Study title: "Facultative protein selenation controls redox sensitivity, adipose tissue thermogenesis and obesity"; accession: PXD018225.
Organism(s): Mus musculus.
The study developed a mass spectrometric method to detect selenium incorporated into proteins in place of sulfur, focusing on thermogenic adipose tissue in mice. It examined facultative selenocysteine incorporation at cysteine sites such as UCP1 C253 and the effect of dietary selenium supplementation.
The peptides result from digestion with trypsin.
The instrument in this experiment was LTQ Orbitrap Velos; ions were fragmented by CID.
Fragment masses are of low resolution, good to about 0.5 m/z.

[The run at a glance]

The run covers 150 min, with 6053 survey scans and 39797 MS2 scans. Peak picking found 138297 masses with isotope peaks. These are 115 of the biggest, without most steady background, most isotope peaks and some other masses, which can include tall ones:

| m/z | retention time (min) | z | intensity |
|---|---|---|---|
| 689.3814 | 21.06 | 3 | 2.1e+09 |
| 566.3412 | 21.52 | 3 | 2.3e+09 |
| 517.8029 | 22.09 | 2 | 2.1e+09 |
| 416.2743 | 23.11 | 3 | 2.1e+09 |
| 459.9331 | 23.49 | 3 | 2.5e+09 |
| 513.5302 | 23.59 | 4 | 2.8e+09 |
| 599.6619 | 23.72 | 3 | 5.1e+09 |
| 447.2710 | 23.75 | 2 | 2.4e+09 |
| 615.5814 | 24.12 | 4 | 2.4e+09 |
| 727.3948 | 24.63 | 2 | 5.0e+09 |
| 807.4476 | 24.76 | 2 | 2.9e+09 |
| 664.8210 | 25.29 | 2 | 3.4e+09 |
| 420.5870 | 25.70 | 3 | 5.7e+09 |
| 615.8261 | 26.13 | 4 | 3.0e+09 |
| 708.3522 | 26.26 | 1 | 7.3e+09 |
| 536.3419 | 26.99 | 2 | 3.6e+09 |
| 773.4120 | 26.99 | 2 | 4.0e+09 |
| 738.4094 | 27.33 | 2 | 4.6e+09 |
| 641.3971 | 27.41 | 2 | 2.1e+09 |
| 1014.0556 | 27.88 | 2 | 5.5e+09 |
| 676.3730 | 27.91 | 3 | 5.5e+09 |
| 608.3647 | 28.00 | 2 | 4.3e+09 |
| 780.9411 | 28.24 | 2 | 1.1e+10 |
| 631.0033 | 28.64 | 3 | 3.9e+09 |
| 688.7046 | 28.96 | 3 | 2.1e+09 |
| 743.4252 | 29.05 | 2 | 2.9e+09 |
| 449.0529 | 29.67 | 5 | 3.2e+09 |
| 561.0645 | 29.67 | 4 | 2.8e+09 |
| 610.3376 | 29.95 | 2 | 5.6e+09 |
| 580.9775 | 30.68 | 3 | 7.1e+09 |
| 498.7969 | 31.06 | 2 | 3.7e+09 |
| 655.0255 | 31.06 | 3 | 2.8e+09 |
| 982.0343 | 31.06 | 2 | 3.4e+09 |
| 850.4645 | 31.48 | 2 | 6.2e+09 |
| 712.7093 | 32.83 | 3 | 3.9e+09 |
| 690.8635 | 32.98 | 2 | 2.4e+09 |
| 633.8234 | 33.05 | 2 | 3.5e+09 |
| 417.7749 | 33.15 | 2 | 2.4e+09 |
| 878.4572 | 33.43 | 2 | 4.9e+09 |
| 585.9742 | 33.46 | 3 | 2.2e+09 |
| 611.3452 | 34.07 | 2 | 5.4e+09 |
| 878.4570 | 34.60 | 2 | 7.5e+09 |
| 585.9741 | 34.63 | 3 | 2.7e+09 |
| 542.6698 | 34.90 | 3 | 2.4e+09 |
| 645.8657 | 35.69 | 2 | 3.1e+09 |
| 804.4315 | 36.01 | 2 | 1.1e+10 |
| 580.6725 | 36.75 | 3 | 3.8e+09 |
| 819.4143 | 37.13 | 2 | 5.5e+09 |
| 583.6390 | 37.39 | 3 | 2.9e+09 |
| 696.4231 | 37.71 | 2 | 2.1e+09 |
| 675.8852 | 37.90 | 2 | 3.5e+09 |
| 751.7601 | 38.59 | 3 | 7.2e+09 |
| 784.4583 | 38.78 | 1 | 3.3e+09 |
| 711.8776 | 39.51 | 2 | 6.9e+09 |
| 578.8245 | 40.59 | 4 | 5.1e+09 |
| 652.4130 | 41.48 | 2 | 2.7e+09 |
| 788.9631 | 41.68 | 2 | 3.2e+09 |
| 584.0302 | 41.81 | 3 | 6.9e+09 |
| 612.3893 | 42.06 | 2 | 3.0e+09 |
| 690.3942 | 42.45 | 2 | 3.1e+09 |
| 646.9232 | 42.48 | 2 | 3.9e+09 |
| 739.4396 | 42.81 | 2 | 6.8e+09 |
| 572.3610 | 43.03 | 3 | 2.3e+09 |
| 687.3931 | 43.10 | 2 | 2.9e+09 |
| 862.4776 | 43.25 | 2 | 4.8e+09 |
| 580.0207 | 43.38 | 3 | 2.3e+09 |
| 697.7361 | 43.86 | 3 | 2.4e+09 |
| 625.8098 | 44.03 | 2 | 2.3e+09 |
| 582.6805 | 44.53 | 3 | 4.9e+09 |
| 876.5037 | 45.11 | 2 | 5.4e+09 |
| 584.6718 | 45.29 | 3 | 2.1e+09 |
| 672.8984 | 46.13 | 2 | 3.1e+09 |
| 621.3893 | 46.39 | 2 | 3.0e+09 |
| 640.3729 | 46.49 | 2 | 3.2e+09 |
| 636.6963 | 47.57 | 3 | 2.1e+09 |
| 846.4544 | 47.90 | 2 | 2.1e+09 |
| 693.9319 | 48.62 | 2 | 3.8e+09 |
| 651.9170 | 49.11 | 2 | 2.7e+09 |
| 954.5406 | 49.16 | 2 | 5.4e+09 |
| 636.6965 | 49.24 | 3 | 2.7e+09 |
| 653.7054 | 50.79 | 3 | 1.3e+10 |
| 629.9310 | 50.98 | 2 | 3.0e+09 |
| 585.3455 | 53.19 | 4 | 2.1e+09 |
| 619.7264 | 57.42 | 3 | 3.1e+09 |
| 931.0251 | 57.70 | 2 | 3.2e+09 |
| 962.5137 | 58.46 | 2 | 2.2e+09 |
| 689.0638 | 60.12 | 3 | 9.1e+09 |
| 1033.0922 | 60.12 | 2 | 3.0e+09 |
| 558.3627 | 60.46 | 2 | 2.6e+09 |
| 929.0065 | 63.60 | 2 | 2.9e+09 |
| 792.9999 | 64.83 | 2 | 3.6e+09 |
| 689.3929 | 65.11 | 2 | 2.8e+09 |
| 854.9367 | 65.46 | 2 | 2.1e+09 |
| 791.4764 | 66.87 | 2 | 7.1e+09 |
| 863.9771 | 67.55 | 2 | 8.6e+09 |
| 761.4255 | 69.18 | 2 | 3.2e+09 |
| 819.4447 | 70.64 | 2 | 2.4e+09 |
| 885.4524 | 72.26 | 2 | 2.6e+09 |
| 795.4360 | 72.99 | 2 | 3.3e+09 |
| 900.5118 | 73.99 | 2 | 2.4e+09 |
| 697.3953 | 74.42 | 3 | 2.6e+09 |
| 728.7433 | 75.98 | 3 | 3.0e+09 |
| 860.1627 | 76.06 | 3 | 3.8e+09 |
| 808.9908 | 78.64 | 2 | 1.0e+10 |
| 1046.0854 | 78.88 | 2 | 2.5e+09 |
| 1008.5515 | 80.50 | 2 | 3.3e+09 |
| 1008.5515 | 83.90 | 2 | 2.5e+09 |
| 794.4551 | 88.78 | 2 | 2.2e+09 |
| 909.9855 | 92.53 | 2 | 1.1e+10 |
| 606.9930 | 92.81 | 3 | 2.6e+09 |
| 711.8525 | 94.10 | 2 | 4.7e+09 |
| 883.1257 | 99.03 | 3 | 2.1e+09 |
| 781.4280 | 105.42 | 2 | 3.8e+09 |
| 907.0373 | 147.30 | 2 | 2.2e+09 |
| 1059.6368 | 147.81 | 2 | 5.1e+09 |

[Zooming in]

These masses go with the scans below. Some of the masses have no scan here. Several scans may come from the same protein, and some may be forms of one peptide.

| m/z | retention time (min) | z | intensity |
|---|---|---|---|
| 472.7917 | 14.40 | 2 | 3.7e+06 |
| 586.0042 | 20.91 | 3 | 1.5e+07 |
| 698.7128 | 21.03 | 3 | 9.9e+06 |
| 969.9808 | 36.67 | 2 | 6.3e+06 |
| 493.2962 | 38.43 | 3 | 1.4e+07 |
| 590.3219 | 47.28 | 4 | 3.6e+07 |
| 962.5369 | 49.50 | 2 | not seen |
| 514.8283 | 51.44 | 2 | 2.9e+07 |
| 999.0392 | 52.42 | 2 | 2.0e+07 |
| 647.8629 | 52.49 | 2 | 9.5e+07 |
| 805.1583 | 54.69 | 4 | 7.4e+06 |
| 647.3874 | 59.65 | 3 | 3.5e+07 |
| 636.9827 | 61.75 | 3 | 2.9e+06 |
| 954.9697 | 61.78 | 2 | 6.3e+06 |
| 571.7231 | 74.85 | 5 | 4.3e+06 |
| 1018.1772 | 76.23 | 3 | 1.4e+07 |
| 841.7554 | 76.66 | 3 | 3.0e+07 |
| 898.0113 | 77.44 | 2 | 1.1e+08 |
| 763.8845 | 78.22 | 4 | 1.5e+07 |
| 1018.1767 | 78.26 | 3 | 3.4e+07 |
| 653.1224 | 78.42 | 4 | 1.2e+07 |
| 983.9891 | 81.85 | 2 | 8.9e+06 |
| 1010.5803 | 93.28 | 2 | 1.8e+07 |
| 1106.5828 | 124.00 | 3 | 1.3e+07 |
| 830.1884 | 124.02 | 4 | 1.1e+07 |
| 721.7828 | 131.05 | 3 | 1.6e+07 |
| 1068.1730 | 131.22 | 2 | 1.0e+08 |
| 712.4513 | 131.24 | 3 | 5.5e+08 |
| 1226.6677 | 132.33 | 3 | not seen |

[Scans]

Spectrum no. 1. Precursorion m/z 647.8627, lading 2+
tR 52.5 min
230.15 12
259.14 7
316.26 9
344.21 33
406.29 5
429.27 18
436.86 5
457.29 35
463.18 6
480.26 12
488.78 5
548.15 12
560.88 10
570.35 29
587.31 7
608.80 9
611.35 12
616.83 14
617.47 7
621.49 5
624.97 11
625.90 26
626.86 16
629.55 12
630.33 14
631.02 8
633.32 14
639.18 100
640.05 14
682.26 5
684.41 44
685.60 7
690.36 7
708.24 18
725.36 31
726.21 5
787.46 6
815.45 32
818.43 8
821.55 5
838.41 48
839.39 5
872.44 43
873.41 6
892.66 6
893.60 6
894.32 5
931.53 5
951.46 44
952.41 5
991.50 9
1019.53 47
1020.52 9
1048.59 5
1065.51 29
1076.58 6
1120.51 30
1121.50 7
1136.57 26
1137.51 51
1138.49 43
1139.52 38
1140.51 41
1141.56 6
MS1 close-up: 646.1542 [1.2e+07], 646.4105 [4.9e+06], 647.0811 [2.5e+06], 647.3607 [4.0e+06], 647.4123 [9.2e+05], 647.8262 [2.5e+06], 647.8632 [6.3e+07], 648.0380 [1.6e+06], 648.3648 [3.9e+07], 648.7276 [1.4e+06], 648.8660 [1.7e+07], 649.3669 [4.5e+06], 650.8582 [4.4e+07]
Fragment assignments:
mz,ion
480.26,y4+
611.35,y5+
725.36,y6+
838.41,y7+
951.46,y8+
344.21,b1+
457.29,b2+
570.35,b3+
684.41,b4+
815.45,b5+
872.44,b6+
1019.53,b7+
1120.51,b8+
259.14,y2-NH3+
406.29,y3-NH3+
463.18,y4-NH3+
708.24,y6-NH3+
316.26,a1+
429.27,a2+
787.46,a5+
991.50,a7+
639.18,precursor-H2O++
685.60,b4+ isotope
726.21,y6+ isotope
839.39,y7+ isotope
873.41,b6+ isotope
952.41,y8+ isotope
1020.52,b7+ isotope
1121.50,b8+ isotope
Ranking: {"[TMT6plex]-NLLNMGFTR": "99%"}

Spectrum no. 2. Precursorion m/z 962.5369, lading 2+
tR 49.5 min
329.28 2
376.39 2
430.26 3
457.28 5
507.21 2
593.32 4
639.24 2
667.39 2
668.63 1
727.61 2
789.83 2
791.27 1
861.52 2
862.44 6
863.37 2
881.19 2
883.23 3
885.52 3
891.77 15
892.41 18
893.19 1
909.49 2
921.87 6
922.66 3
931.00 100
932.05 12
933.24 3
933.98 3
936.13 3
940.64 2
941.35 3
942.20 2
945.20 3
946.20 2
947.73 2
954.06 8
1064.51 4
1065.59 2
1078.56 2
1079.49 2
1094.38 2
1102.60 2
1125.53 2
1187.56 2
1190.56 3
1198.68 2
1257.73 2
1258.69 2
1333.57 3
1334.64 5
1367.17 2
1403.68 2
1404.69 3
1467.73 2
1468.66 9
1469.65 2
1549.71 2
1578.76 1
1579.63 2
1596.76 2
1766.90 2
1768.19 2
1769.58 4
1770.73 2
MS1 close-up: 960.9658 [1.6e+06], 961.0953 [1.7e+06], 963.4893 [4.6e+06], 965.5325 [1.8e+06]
Fragment assignments: nothing assigned
Ranking: unassigned

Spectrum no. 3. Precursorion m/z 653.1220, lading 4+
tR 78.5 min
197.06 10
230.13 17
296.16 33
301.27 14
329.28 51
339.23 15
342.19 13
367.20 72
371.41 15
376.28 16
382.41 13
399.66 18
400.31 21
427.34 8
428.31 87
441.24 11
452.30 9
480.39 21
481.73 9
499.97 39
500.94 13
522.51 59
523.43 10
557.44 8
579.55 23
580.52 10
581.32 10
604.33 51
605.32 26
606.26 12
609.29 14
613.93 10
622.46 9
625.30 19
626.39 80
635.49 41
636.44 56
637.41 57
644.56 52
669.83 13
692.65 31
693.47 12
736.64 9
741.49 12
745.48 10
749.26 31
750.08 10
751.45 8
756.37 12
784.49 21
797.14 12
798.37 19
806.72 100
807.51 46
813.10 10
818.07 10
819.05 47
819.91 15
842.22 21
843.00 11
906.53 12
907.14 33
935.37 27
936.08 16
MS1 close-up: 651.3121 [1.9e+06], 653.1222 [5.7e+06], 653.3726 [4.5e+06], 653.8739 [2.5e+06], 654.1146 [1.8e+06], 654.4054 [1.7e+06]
Fragment assignments:
mz,ion
376.28,y1+
604.33,y2+
741.49,y3+
371.41,y3++
798.37,y4+
499.97,y6++
557.44,y7++
613.93,y8++
522.51,b5++
579.55,b6++
692.65,b8++
749.26,b9++
806.72,b10++
842.22,b11++
906.53,b12++
935.37,b13++
605.32,y2+ isotope
Ranking: {"[TMT6plex]-DLK[TMT6plex]LDNILLDAEGHC[Nethylmaleimide]K[TMT6plex]": "99%"}

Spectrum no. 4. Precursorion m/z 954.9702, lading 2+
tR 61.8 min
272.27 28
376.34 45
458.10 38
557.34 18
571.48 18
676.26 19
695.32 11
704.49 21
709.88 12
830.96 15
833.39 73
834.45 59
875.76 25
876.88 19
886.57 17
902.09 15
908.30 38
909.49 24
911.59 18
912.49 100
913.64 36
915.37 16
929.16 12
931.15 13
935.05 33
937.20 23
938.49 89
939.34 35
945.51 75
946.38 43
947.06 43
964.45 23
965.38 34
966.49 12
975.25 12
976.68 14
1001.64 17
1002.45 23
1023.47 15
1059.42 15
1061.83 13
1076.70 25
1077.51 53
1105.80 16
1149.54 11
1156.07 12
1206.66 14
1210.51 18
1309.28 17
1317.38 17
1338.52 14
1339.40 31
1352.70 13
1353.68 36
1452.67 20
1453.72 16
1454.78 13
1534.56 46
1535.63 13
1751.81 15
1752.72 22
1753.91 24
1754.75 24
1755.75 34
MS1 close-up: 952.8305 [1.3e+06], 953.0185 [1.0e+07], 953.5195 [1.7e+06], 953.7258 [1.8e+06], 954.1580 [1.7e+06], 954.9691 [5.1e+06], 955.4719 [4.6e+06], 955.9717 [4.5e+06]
Fragment assignments:
mz,ion
376.34,y1+
945.51,y6+
1352.70,y9+
458.10,b1+
557.34,b2+
704.49,b3+
833.39,b4+
964.45,b5+
946.38,y6+ isotope
Ranking: {"[TMT6plex]-C[Nethylmaleimide]VFEMPNENDK[TMT6plex]": "99%"}

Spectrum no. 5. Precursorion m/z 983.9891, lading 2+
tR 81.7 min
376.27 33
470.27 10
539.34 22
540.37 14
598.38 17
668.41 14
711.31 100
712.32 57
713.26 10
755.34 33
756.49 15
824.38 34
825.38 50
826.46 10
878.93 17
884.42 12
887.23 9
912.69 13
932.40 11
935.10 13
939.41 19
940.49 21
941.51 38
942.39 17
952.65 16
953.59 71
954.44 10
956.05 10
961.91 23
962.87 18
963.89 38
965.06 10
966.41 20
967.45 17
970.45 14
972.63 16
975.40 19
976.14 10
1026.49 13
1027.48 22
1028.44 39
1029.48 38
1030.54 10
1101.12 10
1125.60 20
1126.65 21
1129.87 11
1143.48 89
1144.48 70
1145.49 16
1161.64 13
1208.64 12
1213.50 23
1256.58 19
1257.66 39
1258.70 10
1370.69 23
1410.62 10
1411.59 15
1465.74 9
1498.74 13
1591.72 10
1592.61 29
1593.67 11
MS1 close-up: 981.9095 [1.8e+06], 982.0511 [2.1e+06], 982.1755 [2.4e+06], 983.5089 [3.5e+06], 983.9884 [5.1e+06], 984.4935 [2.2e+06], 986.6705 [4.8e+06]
Fragment assignments:
mz,ion
376.27,y1+
539.34,y2+
668.41,y3+
755.34,y4+
884.42,y5+
941.51,y6+
1028.44,y7+
1143.48,y8+
1256.58,y9+
470.27,b3+
598.38,b4+
711.31,b5+
824.38,b6+
939.41,b7+
1026.49,b8+
1591.72,b13+
1410.62,b12-H2O+
1411.59,b12-NH3+
712.32,b5+ isotope
756.49,y4+ isotope
942.39,y6+ isotope
1144.48,y8+ isotope
Ranking: {"C[Nethylmaleimide]QLQLLDSGESEYK[TMT6plex]": "99%"}

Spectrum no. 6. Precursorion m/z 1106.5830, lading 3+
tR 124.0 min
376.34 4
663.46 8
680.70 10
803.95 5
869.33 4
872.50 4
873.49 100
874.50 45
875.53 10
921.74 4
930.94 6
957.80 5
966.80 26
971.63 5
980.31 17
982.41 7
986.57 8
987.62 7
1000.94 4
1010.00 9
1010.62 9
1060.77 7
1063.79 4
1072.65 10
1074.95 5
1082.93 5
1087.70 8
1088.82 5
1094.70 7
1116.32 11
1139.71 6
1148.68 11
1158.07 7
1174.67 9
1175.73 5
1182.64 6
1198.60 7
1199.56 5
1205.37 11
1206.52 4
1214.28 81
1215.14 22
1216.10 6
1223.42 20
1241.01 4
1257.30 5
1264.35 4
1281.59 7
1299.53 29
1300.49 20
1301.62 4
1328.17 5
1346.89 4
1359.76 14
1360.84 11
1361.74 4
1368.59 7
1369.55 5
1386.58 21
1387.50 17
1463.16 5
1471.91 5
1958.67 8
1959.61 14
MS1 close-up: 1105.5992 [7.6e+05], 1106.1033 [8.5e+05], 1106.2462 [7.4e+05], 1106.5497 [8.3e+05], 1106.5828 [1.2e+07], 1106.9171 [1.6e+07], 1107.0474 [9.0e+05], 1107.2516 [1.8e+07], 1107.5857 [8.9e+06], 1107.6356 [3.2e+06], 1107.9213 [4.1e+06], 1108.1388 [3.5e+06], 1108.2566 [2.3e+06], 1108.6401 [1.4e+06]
Fragment assignments:
mz,ion
376.34,y1+
663.46,y4+
873.49,y6+
986.57,y7+
1087.70,y8+
1174.67,y9+
1359.76,y11+
680.70,y11++
803.95,y13++
966.80,y16++
1010.00,y17++
1060.77,y18++
982.41,b6+
1198.60,b8+
1299.53,b9+
1386.58,b10+
980.31,b15++
1072.65,b17++
1116.32,b18++
1223.42,b20++
1328.17,b22++
1471.91,b25++
1000.94,y17-H2O++
1281.59,b9-H2O+
1368.59,b10-H2O+
1214.28,b20-H2O++
874.50,y6+ isotope
1088.82,y8+ isotope
1175.73,y9+ isotope
1199.56,b8+ isotope
1300.49,b9+ isotope
1360.84,y11+ isotope
1369.55,b10-H2O+ isotope
1387.50,b10+ isotope
Ranking: {"[TMT6plex]-FVVEDYDTTSPNDFVGQSTLPLSSLK[TMT6plex]": "90%"}

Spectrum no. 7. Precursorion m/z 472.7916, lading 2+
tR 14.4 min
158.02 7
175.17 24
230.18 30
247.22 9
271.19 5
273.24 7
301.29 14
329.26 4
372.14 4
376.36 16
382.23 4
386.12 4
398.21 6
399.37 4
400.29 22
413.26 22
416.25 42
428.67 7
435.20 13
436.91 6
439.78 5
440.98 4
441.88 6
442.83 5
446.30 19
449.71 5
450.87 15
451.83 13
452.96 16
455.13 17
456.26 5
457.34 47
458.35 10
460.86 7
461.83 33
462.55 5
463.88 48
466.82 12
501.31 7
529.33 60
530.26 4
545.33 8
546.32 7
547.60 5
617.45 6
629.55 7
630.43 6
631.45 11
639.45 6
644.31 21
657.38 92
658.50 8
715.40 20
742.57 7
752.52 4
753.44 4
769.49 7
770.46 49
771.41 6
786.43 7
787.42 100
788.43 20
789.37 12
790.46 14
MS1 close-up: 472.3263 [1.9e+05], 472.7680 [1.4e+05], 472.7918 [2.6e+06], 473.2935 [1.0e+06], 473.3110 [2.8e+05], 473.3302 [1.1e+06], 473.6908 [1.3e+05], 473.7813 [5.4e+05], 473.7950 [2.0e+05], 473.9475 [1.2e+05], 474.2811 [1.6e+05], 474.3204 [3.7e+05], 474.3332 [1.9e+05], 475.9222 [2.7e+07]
Fragment assignments:
mz,ion
175.17,y1+
545.33,y5+
644.31,y6+
301.29,b1+
400.29,b2+
657.38,b5+
770.46,b6+
271.19,y2-NH3+
382.23,b2-H2O+
639.45,b5-H2O+
752.52,b6-H2O+
463.88,precursor-H2O++
658.50,b5+ isotope
771.41,b6+ isotope
Ranking: {"[TMT6plex]-AVADAIR": "40%", "[TMT6plex]-ADIAGLR": "10%", "[TMT6plex]-ADLAGLR": "10%"}

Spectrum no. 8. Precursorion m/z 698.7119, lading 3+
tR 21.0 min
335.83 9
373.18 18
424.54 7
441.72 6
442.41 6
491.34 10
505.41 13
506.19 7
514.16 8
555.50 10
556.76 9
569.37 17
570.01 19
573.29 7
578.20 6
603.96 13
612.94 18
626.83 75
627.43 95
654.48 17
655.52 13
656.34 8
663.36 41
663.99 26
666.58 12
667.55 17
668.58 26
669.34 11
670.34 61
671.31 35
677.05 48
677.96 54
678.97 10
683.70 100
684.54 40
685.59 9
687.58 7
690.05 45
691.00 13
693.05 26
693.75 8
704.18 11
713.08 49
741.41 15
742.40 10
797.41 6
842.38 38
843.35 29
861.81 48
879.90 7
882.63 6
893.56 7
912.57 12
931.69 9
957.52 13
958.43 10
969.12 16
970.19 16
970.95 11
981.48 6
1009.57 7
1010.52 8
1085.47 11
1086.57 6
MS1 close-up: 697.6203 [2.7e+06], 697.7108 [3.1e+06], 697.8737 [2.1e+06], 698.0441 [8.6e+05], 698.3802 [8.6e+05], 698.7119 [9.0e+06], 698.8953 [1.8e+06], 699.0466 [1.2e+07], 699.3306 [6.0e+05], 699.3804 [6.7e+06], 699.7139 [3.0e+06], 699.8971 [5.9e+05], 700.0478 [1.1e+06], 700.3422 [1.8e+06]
Fragment assignments: nothing assigned
Ranking: none found

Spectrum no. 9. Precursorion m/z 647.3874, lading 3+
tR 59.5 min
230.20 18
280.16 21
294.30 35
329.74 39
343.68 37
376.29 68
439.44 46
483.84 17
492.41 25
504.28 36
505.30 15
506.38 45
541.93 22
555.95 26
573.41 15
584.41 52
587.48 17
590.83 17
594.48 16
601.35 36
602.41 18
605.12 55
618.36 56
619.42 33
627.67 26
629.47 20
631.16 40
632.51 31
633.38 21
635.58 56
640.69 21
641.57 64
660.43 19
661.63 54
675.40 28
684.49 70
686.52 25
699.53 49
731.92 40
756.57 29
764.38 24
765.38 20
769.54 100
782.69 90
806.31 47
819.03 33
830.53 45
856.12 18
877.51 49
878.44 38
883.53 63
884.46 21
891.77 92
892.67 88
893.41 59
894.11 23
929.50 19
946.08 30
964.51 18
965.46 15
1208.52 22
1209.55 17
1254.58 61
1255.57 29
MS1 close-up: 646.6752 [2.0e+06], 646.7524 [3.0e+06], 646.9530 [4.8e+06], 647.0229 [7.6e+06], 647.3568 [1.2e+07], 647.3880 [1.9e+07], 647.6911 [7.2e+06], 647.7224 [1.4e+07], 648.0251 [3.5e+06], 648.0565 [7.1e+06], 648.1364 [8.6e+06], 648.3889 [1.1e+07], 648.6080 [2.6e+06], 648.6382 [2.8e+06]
Fragment assignments:
mz,ion
573.41,y5+
660.43,y6+
830.53,y8+
929.50,y9+
1254.58,y11+
627.67,y11++
587.48,b1+
294.30,b1++
686.52,b2+
343.68,b2++
506.38,b4++
555.95,b5++
584.41,b6++
684.49,b8++
769.54,b10++
819.03,b11++
883.53,b12++
675.40,b8-H2O++
1255.57,y11+ isotope
Ranking: {"[TMT6plex]-K[TMT6plex]VPC[Nethylmaleimide]VGLSIGVER": "99%"}

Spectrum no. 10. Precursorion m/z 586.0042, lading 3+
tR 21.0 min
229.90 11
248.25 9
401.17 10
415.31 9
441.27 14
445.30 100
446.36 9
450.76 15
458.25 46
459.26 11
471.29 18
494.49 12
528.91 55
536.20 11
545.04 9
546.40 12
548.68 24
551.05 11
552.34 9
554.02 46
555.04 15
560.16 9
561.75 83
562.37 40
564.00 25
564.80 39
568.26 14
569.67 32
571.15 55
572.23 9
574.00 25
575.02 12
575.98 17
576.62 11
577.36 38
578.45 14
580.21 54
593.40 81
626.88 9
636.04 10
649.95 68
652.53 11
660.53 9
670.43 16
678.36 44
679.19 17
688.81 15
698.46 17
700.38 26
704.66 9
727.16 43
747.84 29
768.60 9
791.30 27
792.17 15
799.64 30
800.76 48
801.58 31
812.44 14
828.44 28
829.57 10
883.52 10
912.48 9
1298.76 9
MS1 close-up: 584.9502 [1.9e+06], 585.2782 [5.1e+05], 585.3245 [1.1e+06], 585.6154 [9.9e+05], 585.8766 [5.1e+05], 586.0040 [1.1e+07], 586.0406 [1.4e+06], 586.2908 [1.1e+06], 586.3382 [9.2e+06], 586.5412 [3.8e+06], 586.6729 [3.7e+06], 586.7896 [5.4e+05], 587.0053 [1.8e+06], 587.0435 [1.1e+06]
Fragment assignments:
mz,ion
450.76,y7++
536.20,y9++
593.40,y10++
1298.76,y11+
649.95,y11++
458.25,b2+
571.15,b8++
791.30,b12++
441.27,b2-NH3+
580.21,precursor-H2O+++
459.26,b2+ isotope
Ranking: {"[TMT6plex]-N[Deamidated]ILDVARQLNDVR": "45%"}

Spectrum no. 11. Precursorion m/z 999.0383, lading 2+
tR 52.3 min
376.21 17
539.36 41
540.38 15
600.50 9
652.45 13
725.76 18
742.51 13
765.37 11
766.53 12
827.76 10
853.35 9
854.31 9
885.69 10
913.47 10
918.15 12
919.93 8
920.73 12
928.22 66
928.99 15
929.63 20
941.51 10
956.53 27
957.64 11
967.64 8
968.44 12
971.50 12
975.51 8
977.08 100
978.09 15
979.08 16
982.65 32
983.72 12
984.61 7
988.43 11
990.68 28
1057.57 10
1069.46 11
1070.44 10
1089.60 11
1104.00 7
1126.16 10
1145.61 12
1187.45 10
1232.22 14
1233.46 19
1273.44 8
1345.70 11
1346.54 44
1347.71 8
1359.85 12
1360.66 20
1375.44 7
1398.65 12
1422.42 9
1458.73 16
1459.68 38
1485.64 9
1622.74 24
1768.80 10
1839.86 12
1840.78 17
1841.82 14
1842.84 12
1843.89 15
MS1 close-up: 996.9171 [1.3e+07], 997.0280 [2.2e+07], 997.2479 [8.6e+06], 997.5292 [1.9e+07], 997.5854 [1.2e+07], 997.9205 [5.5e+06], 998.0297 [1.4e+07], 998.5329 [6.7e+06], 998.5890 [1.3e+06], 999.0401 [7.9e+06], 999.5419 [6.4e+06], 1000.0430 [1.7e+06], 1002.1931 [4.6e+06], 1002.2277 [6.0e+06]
Fragment assignments:
mz,ion
539.36,y2+
652.45,y3+
765.37,y4+
928.22,y5+
1057.57,y6+
1359.85,y9+
853.35,b6+
1069.46,b8+
1345.70,b10+
1458.73,b11+
376.21,y1+ or a2+
540.38,y2+ isotope
Ranking: {"[TMT6plex]-SSSFSQSEYLIYK[TMT6plex]": "99%"}

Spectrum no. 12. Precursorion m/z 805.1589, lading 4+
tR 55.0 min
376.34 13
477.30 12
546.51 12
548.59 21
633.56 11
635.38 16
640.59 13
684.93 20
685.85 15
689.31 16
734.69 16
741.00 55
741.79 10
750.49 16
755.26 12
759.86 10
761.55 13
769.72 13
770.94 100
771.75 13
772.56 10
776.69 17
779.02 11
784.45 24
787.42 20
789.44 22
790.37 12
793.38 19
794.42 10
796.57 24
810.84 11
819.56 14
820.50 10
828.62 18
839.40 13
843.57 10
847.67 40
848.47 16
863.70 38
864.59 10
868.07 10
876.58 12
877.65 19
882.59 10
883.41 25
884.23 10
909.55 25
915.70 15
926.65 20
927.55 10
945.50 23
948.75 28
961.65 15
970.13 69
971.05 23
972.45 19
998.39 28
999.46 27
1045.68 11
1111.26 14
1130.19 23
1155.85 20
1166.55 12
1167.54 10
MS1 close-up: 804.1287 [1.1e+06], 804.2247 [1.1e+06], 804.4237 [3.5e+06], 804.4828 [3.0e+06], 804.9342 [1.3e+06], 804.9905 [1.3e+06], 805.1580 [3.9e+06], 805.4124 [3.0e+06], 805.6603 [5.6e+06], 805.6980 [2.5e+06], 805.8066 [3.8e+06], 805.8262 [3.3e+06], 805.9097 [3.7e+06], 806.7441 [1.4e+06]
Fragment assignments:
mz,ion
847.67,y15++
926.65,y17++
970.13,y18++
741.00,y21+++
784.45,b4+
883.41,b5+
998.39,b6+
1166.55,b8+
1155.85,b20++
884.23,b5+ isotope
1167.54,b8+ isotope
Ranking: {"[TMT6plex]-YM[Oxidation]MIVDPAISSAGPAGSYRPYDEGLRR": "50%", "[TMT6plex]-YMM[Oxidation]IVDPAISSAGPAGSYRPYDEGLRR": "35%"}
The doubt is over which residue is modified.

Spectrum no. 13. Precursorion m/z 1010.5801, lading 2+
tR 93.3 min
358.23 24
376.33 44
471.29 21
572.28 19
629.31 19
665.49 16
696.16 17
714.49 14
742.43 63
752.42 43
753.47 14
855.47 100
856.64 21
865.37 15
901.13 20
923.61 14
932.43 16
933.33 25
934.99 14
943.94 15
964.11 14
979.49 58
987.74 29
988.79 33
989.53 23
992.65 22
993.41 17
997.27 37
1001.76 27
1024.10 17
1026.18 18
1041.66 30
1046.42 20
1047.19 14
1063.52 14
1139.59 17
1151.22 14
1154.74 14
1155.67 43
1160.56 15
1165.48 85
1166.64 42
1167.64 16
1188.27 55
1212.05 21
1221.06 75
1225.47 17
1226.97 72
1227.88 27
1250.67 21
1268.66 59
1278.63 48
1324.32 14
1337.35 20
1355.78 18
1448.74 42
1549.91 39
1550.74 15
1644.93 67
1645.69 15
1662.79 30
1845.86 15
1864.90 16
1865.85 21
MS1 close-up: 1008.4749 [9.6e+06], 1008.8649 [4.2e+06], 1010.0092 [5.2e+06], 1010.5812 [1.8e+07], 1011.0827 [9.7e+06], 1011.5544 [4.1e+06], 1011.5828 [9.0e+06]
Fragment assignments:
mz,ion
376.33,y1+
665.49,y4+
752.42,y5+
865.37,y6+
979.49,y7+
1165.48,y8+
1278.63,y9+
1448.74,y11+
1549.91,y12+
1662.79,y13+
358.23,b1+
471.29,b2+
572.28,b3+
629.31,b4+
742.43,b5+
855.47,b6+
1041.66,b7+
1155.67,b8+
1268.66,b9+
1355.78,b10+
1644.93,b13+
1250.67,b9-H2O+
714.49,a5+
1001.76,precursor-H2O++
753.47,y5+ isotope
856.64,b6+ isotope
1166.64,y8+ isotope
1550.74,y12+ isotope
Ranking: {"[TMT6plex]-QITGLLWNLSSSDK[TMT6plex]": "99%"}

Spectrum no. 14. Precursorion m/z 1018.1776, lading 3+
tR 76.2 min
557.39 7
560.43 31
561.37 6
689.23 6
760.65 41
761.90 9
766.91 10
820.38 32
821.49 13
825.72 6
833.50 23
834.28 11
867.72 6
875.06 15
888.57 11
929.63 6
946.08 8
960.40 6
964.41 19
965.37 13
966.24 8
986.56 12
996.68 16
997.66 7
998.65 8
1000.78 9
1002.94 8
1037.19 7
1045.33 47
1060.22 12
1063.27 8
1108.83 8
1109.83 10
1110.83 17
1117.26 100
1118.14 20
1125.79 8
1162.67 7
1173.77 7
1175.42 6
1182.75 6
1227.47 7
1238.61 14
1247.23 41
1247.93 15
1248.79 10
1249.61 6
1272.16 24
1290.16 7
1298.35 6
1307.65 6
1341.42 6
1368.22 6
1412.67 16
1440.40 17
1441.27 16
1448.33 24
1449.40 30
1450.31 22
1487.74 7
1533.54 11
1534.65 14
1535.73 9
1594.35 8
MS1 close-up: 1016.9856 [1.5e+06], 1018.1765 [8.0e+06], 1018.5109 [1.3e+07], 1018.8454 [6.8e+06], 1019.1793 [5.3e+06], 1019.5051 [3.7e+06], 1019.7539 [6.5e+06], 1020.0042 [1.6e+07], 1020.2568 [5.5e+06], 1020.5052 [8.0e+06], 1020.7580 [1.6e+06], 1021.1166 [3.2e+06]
Against scan 4, this peptide measures about 1143.59 Da heavier. Recurring here: scan 4's b2+, b4+ and b5+.
Fragment assignments:
mz,ion
560.43,y3+
689.23,y4+
820.38,y5+
1162.67,y8+
760.65,y9++
875.06,y11++
996.68,y13++
1045.33,y14++
1110.83,y15++
1298.35,y18++
557.39,b2+
833.50,b4+
964.41,b5+
1533.54,b10+
946.08,b11++
1117.26,b14++
1182.75,b15++
1247.23,b16++
1173.77,b15-H2O++
561.37,y3+ isotope
821.49,y5+ isotope
965.37,b5+ isotope
Ranking: {"[TMT6plex]-C[Nethylmaleimide]VFEMPNENDK[TMT6plex]LNDMEPSK[TMT6plex]": "99%"}

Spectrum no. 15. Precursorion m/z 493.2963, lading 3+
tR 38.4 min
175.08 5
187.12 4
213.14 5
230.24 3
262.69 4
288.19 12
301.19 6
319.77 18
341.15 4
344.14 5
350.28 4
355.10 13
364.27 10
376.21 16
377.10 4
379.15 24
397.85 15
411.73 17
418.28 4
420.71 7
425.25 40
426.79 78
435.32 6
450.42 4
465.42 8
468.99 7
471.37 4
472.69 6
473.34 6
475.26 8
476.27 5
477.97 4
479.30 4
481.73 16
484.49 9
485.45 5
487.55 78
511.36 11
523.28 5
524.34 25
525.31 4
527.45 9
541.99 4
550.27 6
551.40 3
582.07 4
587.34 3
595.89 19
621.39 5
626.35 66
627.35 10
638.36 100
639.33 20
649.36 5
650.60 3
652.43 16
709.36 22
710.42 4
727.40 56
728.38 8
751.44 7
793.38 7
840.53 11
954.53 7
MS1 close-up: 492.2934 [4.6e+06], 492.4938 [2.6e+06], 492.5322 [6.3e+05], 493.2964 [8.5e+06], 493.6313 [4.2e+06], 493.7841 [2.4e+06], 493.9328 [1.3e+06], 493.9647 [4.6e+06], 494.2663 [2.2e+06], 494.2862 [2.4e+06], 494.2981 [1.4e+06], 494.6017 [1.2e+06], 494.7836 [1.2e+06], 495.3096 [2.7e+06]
Fragment assignments:
mz,ion
175.08,y1+
288.19,y2+
425.25,y3+
524.34,y4+
262.69,y4++
638.36,y5+
319.77,y5++
751.44,y6+
376.21,y6++
426.79,y7++
484.49,y8++
301.19,b1+
511.36,b3+
626.35,b4+
727.40,b5+
364.27,b5++
840.53,b6+
420.71,b6++
954.53,b7+
527.45,b8++
595.89,b9++
652.43,b10++
709.36,b5-H2O+
411.73,b6-H2O++
487.55,precursor-H2O+++
525.31,y4+ isotope
627.35,b4+ isotope
639.33,y5+ isotope
710.42,b5-H2O+ isotope
728.38,b5+ isotope
Ranking: {"[TMT6plex]-APLDTINVHLR": "99%"}

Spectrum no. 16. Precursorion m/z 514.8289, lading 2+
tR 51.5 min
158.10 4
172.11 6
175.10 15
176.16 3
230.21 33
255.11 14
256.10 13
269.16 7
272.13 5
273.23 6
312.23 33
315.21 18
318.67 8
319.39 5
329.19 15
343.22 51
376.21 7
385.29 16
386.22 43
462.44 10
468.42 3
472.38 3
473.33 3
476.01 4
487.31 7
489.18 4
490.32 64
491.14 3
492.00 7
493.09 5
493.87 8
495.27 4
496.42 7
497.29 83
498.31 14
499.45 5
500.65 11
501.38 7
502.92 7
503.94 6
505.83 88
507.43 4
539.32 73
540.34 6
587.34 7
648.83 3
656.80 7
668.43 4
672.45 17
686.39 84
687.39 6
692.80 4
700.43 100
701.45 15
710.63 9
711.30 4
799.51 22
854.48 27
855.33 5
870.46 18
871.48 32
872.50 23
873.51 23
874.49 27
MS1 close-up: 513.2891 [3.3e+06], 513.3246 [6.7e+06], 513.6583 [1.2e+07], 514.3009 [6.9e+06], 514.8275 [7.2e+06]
Fragment assignments:
mz,ion
175.10,y1+
329.19,y3+
539.32,y5+
686.39,y6+
343.22,b1+
490.32,b2+
587.34,b3+
700.43,b4+
854.48,b6+
158.10,y1-NH3+
472.38,b2-H2O+
315.21,a1+
462.44,a2+
672.45,a4+
505.83,precursor-H2O++
491.14,b2+ isotope
540.34,y5+ isotope
687.39,y6+ isotope
701.45,b4+ isotope
855.33,b6+ isotope
Ranking: {"[TMT6plex]-LFPLPGR": "90%"}

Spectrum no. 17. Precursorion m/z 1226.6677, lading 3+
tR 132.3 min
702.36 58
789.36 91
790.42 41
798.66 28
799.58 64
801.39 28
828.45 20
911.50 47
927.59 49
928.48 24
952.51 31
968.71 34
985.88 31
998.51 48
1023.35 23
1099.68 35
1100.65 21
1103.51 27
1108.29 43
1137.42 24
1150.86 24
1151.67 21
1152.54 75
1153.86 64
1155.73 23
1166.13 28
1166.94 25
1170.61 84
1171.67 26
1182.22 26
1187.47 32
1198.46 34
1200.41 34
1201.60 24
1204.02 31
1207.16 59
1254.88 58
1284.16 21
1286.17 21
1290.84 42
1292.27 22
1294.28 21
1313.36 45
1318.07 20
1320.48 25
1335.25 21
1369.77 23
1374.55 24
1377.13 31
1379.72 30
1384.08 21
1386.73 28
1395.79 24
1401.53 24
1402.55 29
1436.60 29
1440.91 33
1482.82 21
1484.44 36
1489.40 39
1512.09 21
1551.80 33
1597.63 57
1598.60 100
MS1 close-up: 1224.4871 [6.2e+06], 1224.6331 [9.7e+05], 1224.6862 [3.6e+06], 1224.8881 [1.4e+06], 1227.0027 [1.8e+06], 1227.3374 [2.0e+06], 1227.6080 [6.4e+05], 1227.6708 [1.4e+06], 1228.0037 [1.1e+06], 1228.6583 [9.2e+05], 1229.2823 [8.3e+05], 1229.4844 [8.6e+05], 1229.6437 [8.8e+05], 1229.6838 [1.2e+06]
Fragment assignments:
mz,ion
702.36,y4+
789.36,y5+
952.51,y6+
1200.41,y8+
1401.53,y10+
1597.63,y12+
799.58,y12++
985.88,y16++
1155.73,y19++
1254.88,y21++
828.45,b6+
927.59,b7+
998.51,b8+
1099.68,b9+
1170.61,b10+
1313.36,b24++
790.42,y5+ isotope
928.48,b7+ isotope
1100.65,b9+ isotope
1171.67,b10+ isotope
1201.60,y8+ isotope
Ranking: {"[TMT6plex]-EVTVLGVATAPTQVLSN[Deamidated]GIPVSNFTYSPDNK[TMT6plex]": "60%", "[TMT6plex]-EVTVLGVATAPTQVLSNGIPVSN[Deamidated]FTYSPDNK[TMT6plex]": "10%"}
The doubt is over which residue is modified.

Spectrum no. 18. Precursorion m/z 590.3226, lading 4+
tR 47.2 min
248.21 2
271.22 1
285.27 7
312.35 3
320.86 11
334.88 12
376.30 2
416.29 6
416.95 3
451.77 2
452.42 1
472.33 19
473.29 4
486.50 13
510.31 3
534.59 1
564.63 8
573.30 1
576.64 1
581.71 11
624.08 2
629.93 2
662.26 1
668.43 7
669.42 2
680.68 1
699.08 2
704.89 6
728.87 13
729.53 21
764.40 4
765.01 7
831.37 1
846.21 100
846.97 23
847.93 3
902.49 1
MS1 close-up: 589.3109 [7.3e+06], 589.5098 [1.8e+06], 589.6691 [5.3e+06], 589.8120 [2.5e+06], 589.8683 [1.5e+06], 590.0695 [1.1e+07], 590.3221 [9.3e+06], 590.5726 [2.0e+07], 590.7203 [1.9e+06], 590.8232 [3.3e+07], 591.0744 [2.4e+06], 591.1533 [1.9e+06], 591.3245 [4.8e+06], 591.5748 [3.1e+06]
Fragment assignments:
mz,ion
486.50,y11+++
764.40,y12++
510.31,y12+++
846.21,y13++
564.63,y13+++
472.33,b2+
668.43,b4+
334.88,b4++
728.87,y11++ or b16+++
473.29,b2+ isotope
669.42,b4+ isotope
Ranking: {"[TMT6plex]-QNPVYAPLYFPEELHRR": "99%"}

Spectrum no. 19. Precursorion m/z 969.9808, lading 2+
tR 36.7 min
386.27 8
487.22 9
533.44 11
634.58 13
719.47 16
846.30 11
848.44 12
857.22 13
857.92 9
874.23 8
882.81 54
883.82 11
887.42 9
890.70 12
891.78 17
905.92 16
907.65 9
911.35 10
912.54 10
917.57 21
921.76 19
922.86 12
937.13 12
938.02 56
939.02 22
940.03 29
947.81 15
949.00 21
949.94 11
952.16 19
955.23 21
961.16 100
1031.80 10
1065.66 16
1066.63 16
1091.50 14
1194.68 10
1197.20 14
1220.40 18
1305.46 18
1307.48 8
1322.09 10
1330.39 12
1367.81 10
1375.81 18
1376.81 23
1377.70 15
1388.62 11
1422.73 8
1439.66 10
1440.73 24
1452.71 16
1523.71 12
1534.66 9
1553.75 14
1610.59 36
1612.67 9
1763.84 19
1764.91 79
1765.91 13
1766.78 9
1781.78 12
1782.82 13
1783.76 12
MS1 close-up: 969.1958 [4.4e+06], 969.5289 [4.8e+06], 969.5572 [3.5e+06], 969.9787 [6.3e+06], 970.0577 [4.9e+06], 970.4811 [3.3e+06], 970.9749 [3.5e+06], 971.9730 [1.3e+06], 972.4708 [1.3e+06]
Fragment assignments:
mz,ion
719.47,y6+
848.44,y7+
1305.46,y10+
1452.71,y11+
1523.71,y12+
1610.59,y13+
487.22,b3+
1091.50,b7+
1220.40,b8+
1307.48,b9+
1534.66,b11+
1764.91,b13+
1388.62,b10-H2O+
961.16,precursor-H2O++
1765.91,b13+ isotope
Ranking: {"[TMT6plex]-VSAFC[Nethylmaleimide]QTESVQTER": "99%"}

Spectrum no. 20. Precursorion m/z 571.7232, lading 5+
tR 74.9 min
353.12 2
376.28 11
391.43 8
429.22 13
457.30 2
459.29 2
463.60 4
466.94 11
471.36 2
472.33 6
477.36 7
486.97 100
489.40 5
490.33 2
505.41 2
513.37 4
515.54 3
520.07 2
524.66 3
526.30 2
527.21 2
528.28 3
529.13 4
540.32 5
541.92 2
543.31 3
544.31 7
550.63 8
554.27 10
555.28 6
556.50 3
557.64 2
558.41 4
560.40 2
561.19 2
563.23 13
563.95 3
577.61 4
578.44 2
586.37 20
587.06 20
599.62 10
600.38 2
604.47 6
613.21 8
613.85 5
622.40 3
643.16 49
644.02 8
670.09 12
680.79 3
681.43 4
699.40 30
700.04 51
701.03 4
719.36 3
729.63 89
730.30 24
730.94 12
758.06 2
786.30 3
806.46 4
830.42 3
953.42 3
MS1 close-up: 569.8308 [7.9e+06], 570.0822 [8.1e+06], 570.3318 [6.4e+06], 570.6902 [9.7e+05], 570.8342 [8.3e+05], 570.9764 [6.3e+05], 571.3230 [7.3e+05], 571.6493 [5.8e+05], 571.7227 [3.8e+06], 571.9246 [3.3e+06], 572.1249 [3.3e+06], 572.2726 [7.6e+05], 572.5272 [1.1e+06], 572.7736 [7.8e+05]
Fragment assignments:
mz,ion
599.62,y11++
729.63,y13++
486.97,y13+++
457.30,b2+
586.37,b3+
699.40,b4+
643.16,b7++
429.22,a2+
Ranking: {"[TMT6plex]-NLELK[TMT6plex]DLLPYGFAIHHAGMTR": "80%"}

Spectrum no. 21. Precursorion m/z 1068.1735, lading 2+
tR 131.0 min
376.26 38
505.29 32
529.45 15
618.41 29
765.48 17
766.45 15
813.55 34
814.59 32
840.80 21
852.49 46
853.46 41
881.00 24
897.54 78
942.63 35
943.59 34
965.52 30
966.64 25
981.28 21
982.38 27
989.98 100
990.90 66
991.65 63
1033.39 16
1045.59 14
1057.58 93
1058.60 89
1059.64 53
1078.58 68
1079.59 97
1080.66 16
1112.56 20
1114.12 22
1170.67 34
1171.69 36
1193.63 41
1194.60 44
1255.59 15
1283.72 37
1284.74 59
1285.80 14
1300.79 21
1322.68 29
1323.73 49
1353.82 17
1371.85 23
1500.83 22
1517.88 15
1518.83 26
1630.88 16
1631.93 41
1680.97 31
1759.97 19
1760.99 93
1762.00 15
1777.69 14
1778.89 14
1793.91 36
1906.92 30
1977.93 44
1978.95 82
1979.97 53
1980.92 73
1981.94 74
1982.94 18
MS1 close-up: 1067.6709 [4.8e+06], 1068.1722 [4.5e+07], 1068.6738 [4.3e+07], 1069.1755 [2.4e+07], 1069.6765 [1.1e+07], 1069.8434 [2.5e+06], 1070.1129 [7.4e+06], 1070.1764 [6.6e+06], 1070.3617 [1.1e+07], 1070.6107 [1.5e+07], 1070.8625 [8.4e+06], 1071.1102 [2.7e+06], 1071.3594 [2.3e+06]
Fragment assignments:
mz,ion
376.26,y1+
505.29,y2+
618.41,y3+
765.48,y4+
852.49,y5+
965.52,y6+
1078.58,y7+
1193.63,y8+
1322.68,y9+
840.80,y10++
897.54,y11++
813.55,b3+
942.63,b4+
1057.58,b5+
1170.67,b6+
1283.72,b7+
1517.88,b9+
1630.88,b10+
1759.97,b11+
881.00,b11++
1353.82,b8-NH3+
1500.83,b9-NH3+
Ranking: {"[TMT6plex]-ILK[TMT6plex]EDILSFLEK[TMT6plex]": "99%"}

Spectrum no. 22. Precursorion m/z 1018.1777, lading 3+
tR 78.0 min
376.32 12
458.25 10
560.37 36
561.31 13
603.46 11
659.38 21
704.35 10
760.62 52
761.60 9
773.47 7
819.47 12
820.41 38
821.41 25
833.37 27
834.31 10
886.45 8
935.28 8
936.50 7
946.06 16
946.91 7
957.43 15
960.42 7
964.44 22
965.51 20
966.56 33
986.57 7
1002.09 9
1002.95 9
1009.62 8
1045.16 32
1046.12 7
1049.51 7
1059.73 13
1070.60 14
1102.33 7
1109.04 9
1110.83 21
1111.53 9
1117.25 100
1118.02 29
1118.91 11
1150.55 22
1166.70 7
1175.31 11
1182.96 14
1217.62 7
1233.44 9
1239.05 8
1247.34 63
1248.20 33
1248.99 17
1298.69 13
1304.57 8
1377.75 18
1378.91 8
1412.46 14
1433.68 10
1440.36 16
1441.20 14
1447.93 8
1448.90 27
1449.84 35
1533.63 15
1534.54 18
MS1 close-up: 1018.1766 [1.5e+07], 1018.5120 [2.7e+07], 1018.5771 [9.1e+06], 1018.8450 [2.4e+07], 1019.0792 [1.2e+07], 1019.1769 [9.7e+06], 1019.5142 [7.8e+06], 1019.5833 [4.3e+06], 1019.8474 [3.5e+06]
Same precursor as scan 14, but 2 min later. Shared peaks include scan 14's b14++, b15++, b16++, y3+, y5+, y9++, y14++ and y15++.
Fragment assignments:
mz,ion
376.32,y1+
560.37,y3+
820.41,y5+
1049.51,y7+
760.62,y9++
1045.16,y14++
1110.83,y15++
1175.31,y16++
458.25,b1+
704.35,b3+
833.37,b4+
964.44,b5+
1304.57,b8+
1533.63,b10+
946.06,b11++
1059.73,b13++
1117.25,b14++
1182.96,b15++
1247.34,b16++
561.31,y3+ isotope
821.41,y5+ isotope
834.31,b4+ isotope
1534.54,b10+ isotope
Ranking: {"[TMT6plex]-C[Nethylmaleimide]VFEMPNENDK[TMT6plex]LNDMEPSK[TMT6plex]": "99%"}

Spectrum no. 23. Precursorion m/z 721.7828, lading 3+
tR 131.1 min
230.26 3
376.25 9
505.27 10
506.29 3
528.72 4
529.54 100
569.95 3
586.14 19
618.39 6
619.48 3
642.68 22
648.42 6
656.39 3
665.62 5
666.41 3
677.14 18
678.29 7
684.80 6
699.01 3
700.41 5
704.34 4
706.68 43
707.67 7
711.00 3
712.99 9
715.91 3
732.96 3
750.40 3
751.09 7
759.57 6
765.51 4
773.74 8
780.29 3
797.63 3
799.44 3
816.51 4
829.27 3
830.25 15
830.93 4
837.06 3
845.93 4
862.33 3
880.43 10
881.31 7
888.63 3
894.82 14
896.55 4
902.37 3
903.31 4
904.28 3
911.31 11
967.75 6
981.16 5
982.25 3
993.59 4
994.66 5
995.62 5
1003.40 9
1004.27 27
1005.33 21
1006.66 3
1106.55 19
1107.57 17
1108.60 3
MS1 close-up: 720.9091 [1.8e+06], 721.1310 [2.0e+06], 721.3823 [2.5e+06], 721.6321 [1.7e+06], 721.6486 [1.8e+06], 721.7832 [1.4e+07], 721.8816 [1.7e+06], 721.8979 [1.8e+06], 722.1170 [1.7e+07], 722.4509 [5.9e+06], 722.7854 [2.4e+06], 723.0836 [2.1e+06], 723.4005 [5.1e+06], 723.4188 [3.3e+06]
Against scan 21, this peptide measures about 27.99 Da heavier. Recurring here: scan 21's y1+, y2+, y3+ and y4+. Moved by the same mass, divided by the ion's charge: scan 21's b11++ to 894.82, y5+ to 880.43, y6+ to 993.59, y7+ to 1106.55, y11++ to 911.31.
Fragment assignments:
mz,ion
376.25,y1+
505.27,y2+
618.39,y3+
765.51,y4+
880.43,y5+
993.59,y6+
1106.55,y7+
911.31,y11++
529.54,b5++
586.14,b6++
642.68,b7++
830.25,b10++
894.82,b11++
506.29,y2+ isotope
881.31,y5+ isotope
1107.57,y7+ isotope
Ranking: {"[TMT6plex]-ILK[TMT6plex]EDILS[Formyl]FLEK[TMT6plex]": "90%"}

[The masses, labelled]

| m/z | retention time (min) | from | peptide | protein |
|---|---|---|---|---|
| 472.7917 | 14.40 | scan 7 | [TMT6plex]-AVADAIR (only a guess) | - |
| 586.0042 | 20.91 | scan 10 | [TMT6plex]-N[Deamidated]ILDVARQLNDVR (only a guess) | Hmbs, if the peptide is right |
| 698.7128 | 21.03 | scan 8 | no label | - |
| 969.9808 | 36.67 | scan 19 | [TMT6plex]-VSAFC[Nethylmaleimide]QTESVQTER | Cttnbp2nl |
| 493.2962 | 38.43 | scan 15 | [TMT6plex]-APLDTINVHLR | Gaa |
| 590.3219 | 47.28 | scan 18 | [TMT6plex]-QNPVYAPLYFPEELHRR | Hmox1 |
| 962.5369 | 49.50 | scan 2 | no label | - |
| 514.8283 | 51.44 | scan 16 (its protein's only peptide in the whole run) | [TMT6plex]-LFPLPGR | Megf8 (rests on one peptide) |
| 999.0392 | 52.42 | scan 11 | [TMT6plex]-SSSFSQSEYLIYK[TMT6plex] | Parp3 |
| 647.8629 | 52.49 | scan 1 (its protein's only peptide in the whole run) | [TMT6plex]-NLLNMGFTR | Fam241a (rests on one peptide) |
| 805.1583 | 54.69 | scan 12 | [TMT6plex]-YM[Oxidation]MIVDPAISSAGPAGSYRPYDEGLRR (site uncertain) | Gaa |
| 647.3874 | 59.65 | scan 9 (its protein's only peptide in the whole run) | [TMT6plex]-K[TMT6plex]VPC[Nethylmaleimide]VGLSIGVER | Hars1 (rests on one peptide) |
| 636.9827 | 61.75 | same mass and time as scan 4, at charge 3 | [TMT6plex]-C[Nethylmaleimide]VFEMPNENDK[TMT6plex] | Vapa |
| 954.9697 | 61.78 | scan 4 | [TMT6plex]-C[Nethylmaleimide]VFEMPNENDK[TMT6plex] | Vapa |
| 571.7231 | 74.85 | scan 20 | [TMT6plex]-NLELK[TMT6plex]DLLPYGFAIHHAGMTR (uncertain) | Snrnp200, if the peptide is right |
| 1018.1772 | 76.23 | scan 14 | [TMT6plex]-C[Nethylmaleimide]VFEMPNENDK[TMT6plex]LNDMEPSK[TMT6plex] | Vapa |
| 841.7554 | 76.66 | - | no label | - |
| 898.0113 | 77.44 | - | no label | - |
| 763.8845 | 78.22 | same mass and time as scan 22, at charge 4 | [TMT6plex]-C[Nethylmaleimide]VFEMPNENDK[TMT6plex]LNDMEPSK[TMT6plex] | Vapa |
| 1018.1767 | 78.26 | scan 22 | [TMT6plex]-C[Nethylmaleimide]VFEMPNENDK[TMT6plex]LNDMEPSK[TMT6plex] | Vapa |
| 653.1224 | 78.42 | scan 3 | [TMT6plex]-DLK[TMT6plex]LDNILLDAEGHC[Nethylmaleimide]K[TMT6plex] | Prkce |
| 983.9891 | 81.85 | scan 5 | C[Nethylmaleimide]QLQLLDSGESEYK[TMT6plex] | Parp3 |
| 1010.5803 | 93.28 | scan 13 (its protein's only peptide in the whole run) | [TMT6plex]-QITGLLWNLSSSDK[TMT6plex] | Pkp2 (rests on one peptide) |
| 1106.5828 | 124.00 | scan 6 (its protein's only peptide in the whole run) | [TMT6plex]-FVVEDYDTTSPNDFVGQSTLPLSSLK[TMT6plex] | Plcd3 (rests on one peptide) |
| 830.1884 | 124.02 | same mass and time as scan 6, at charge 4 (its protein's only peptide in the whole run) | [TMT6plex]-FVVEDYDTTSPNDFVGQSTLPLSSLK[TMT6plex] | Plcd3 (rests on one peptide) |
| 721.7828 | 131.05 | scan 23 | [TMT6plex]-ILK[TMT6plex]EDILS[Formyl]FLEK[TMT6plex] | Dbt |
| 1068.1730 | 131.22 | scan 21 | [TMT6plex]-ILK[TMT6plex]EDILSFLEK[TMT6plex] | Dbt |
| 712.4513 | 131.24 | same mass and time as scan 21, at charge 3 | [TMT6plex]-ILK[TMT6plex]EDILSFLEK[TMT6plex] | Dbt |
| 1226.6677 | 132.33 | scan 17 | [TMT6plex]-EVTVLGVATAPTQVLSN[Deamidated]GIPVSNFTYSPDNK[TMT6plex] (uncertain) | Gaa, if the peptide is right |

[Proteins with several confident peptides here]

- Scans 4, 14 and 22: 2 peptides of Vesicle-associated membrane protein-associated protein A (Vapa, Q9WV55). These scans cover residues 128-146 of its 249 residues.
- Scans 5 and 11: 2 peptides of Protein mono-ADP-ribosyltransferase PARP3 (Parp3, Q3ULW8). These scans cover residues 324-337 and 507-519 of its 533 residues.
- Scans 12 and 15: 2 peptides of Lysosomal alpha-glucosidase (Gaa, P70699). These scans cover residues 438-464 and 810-820 of its 953 residues. Scan 17 may belong here too.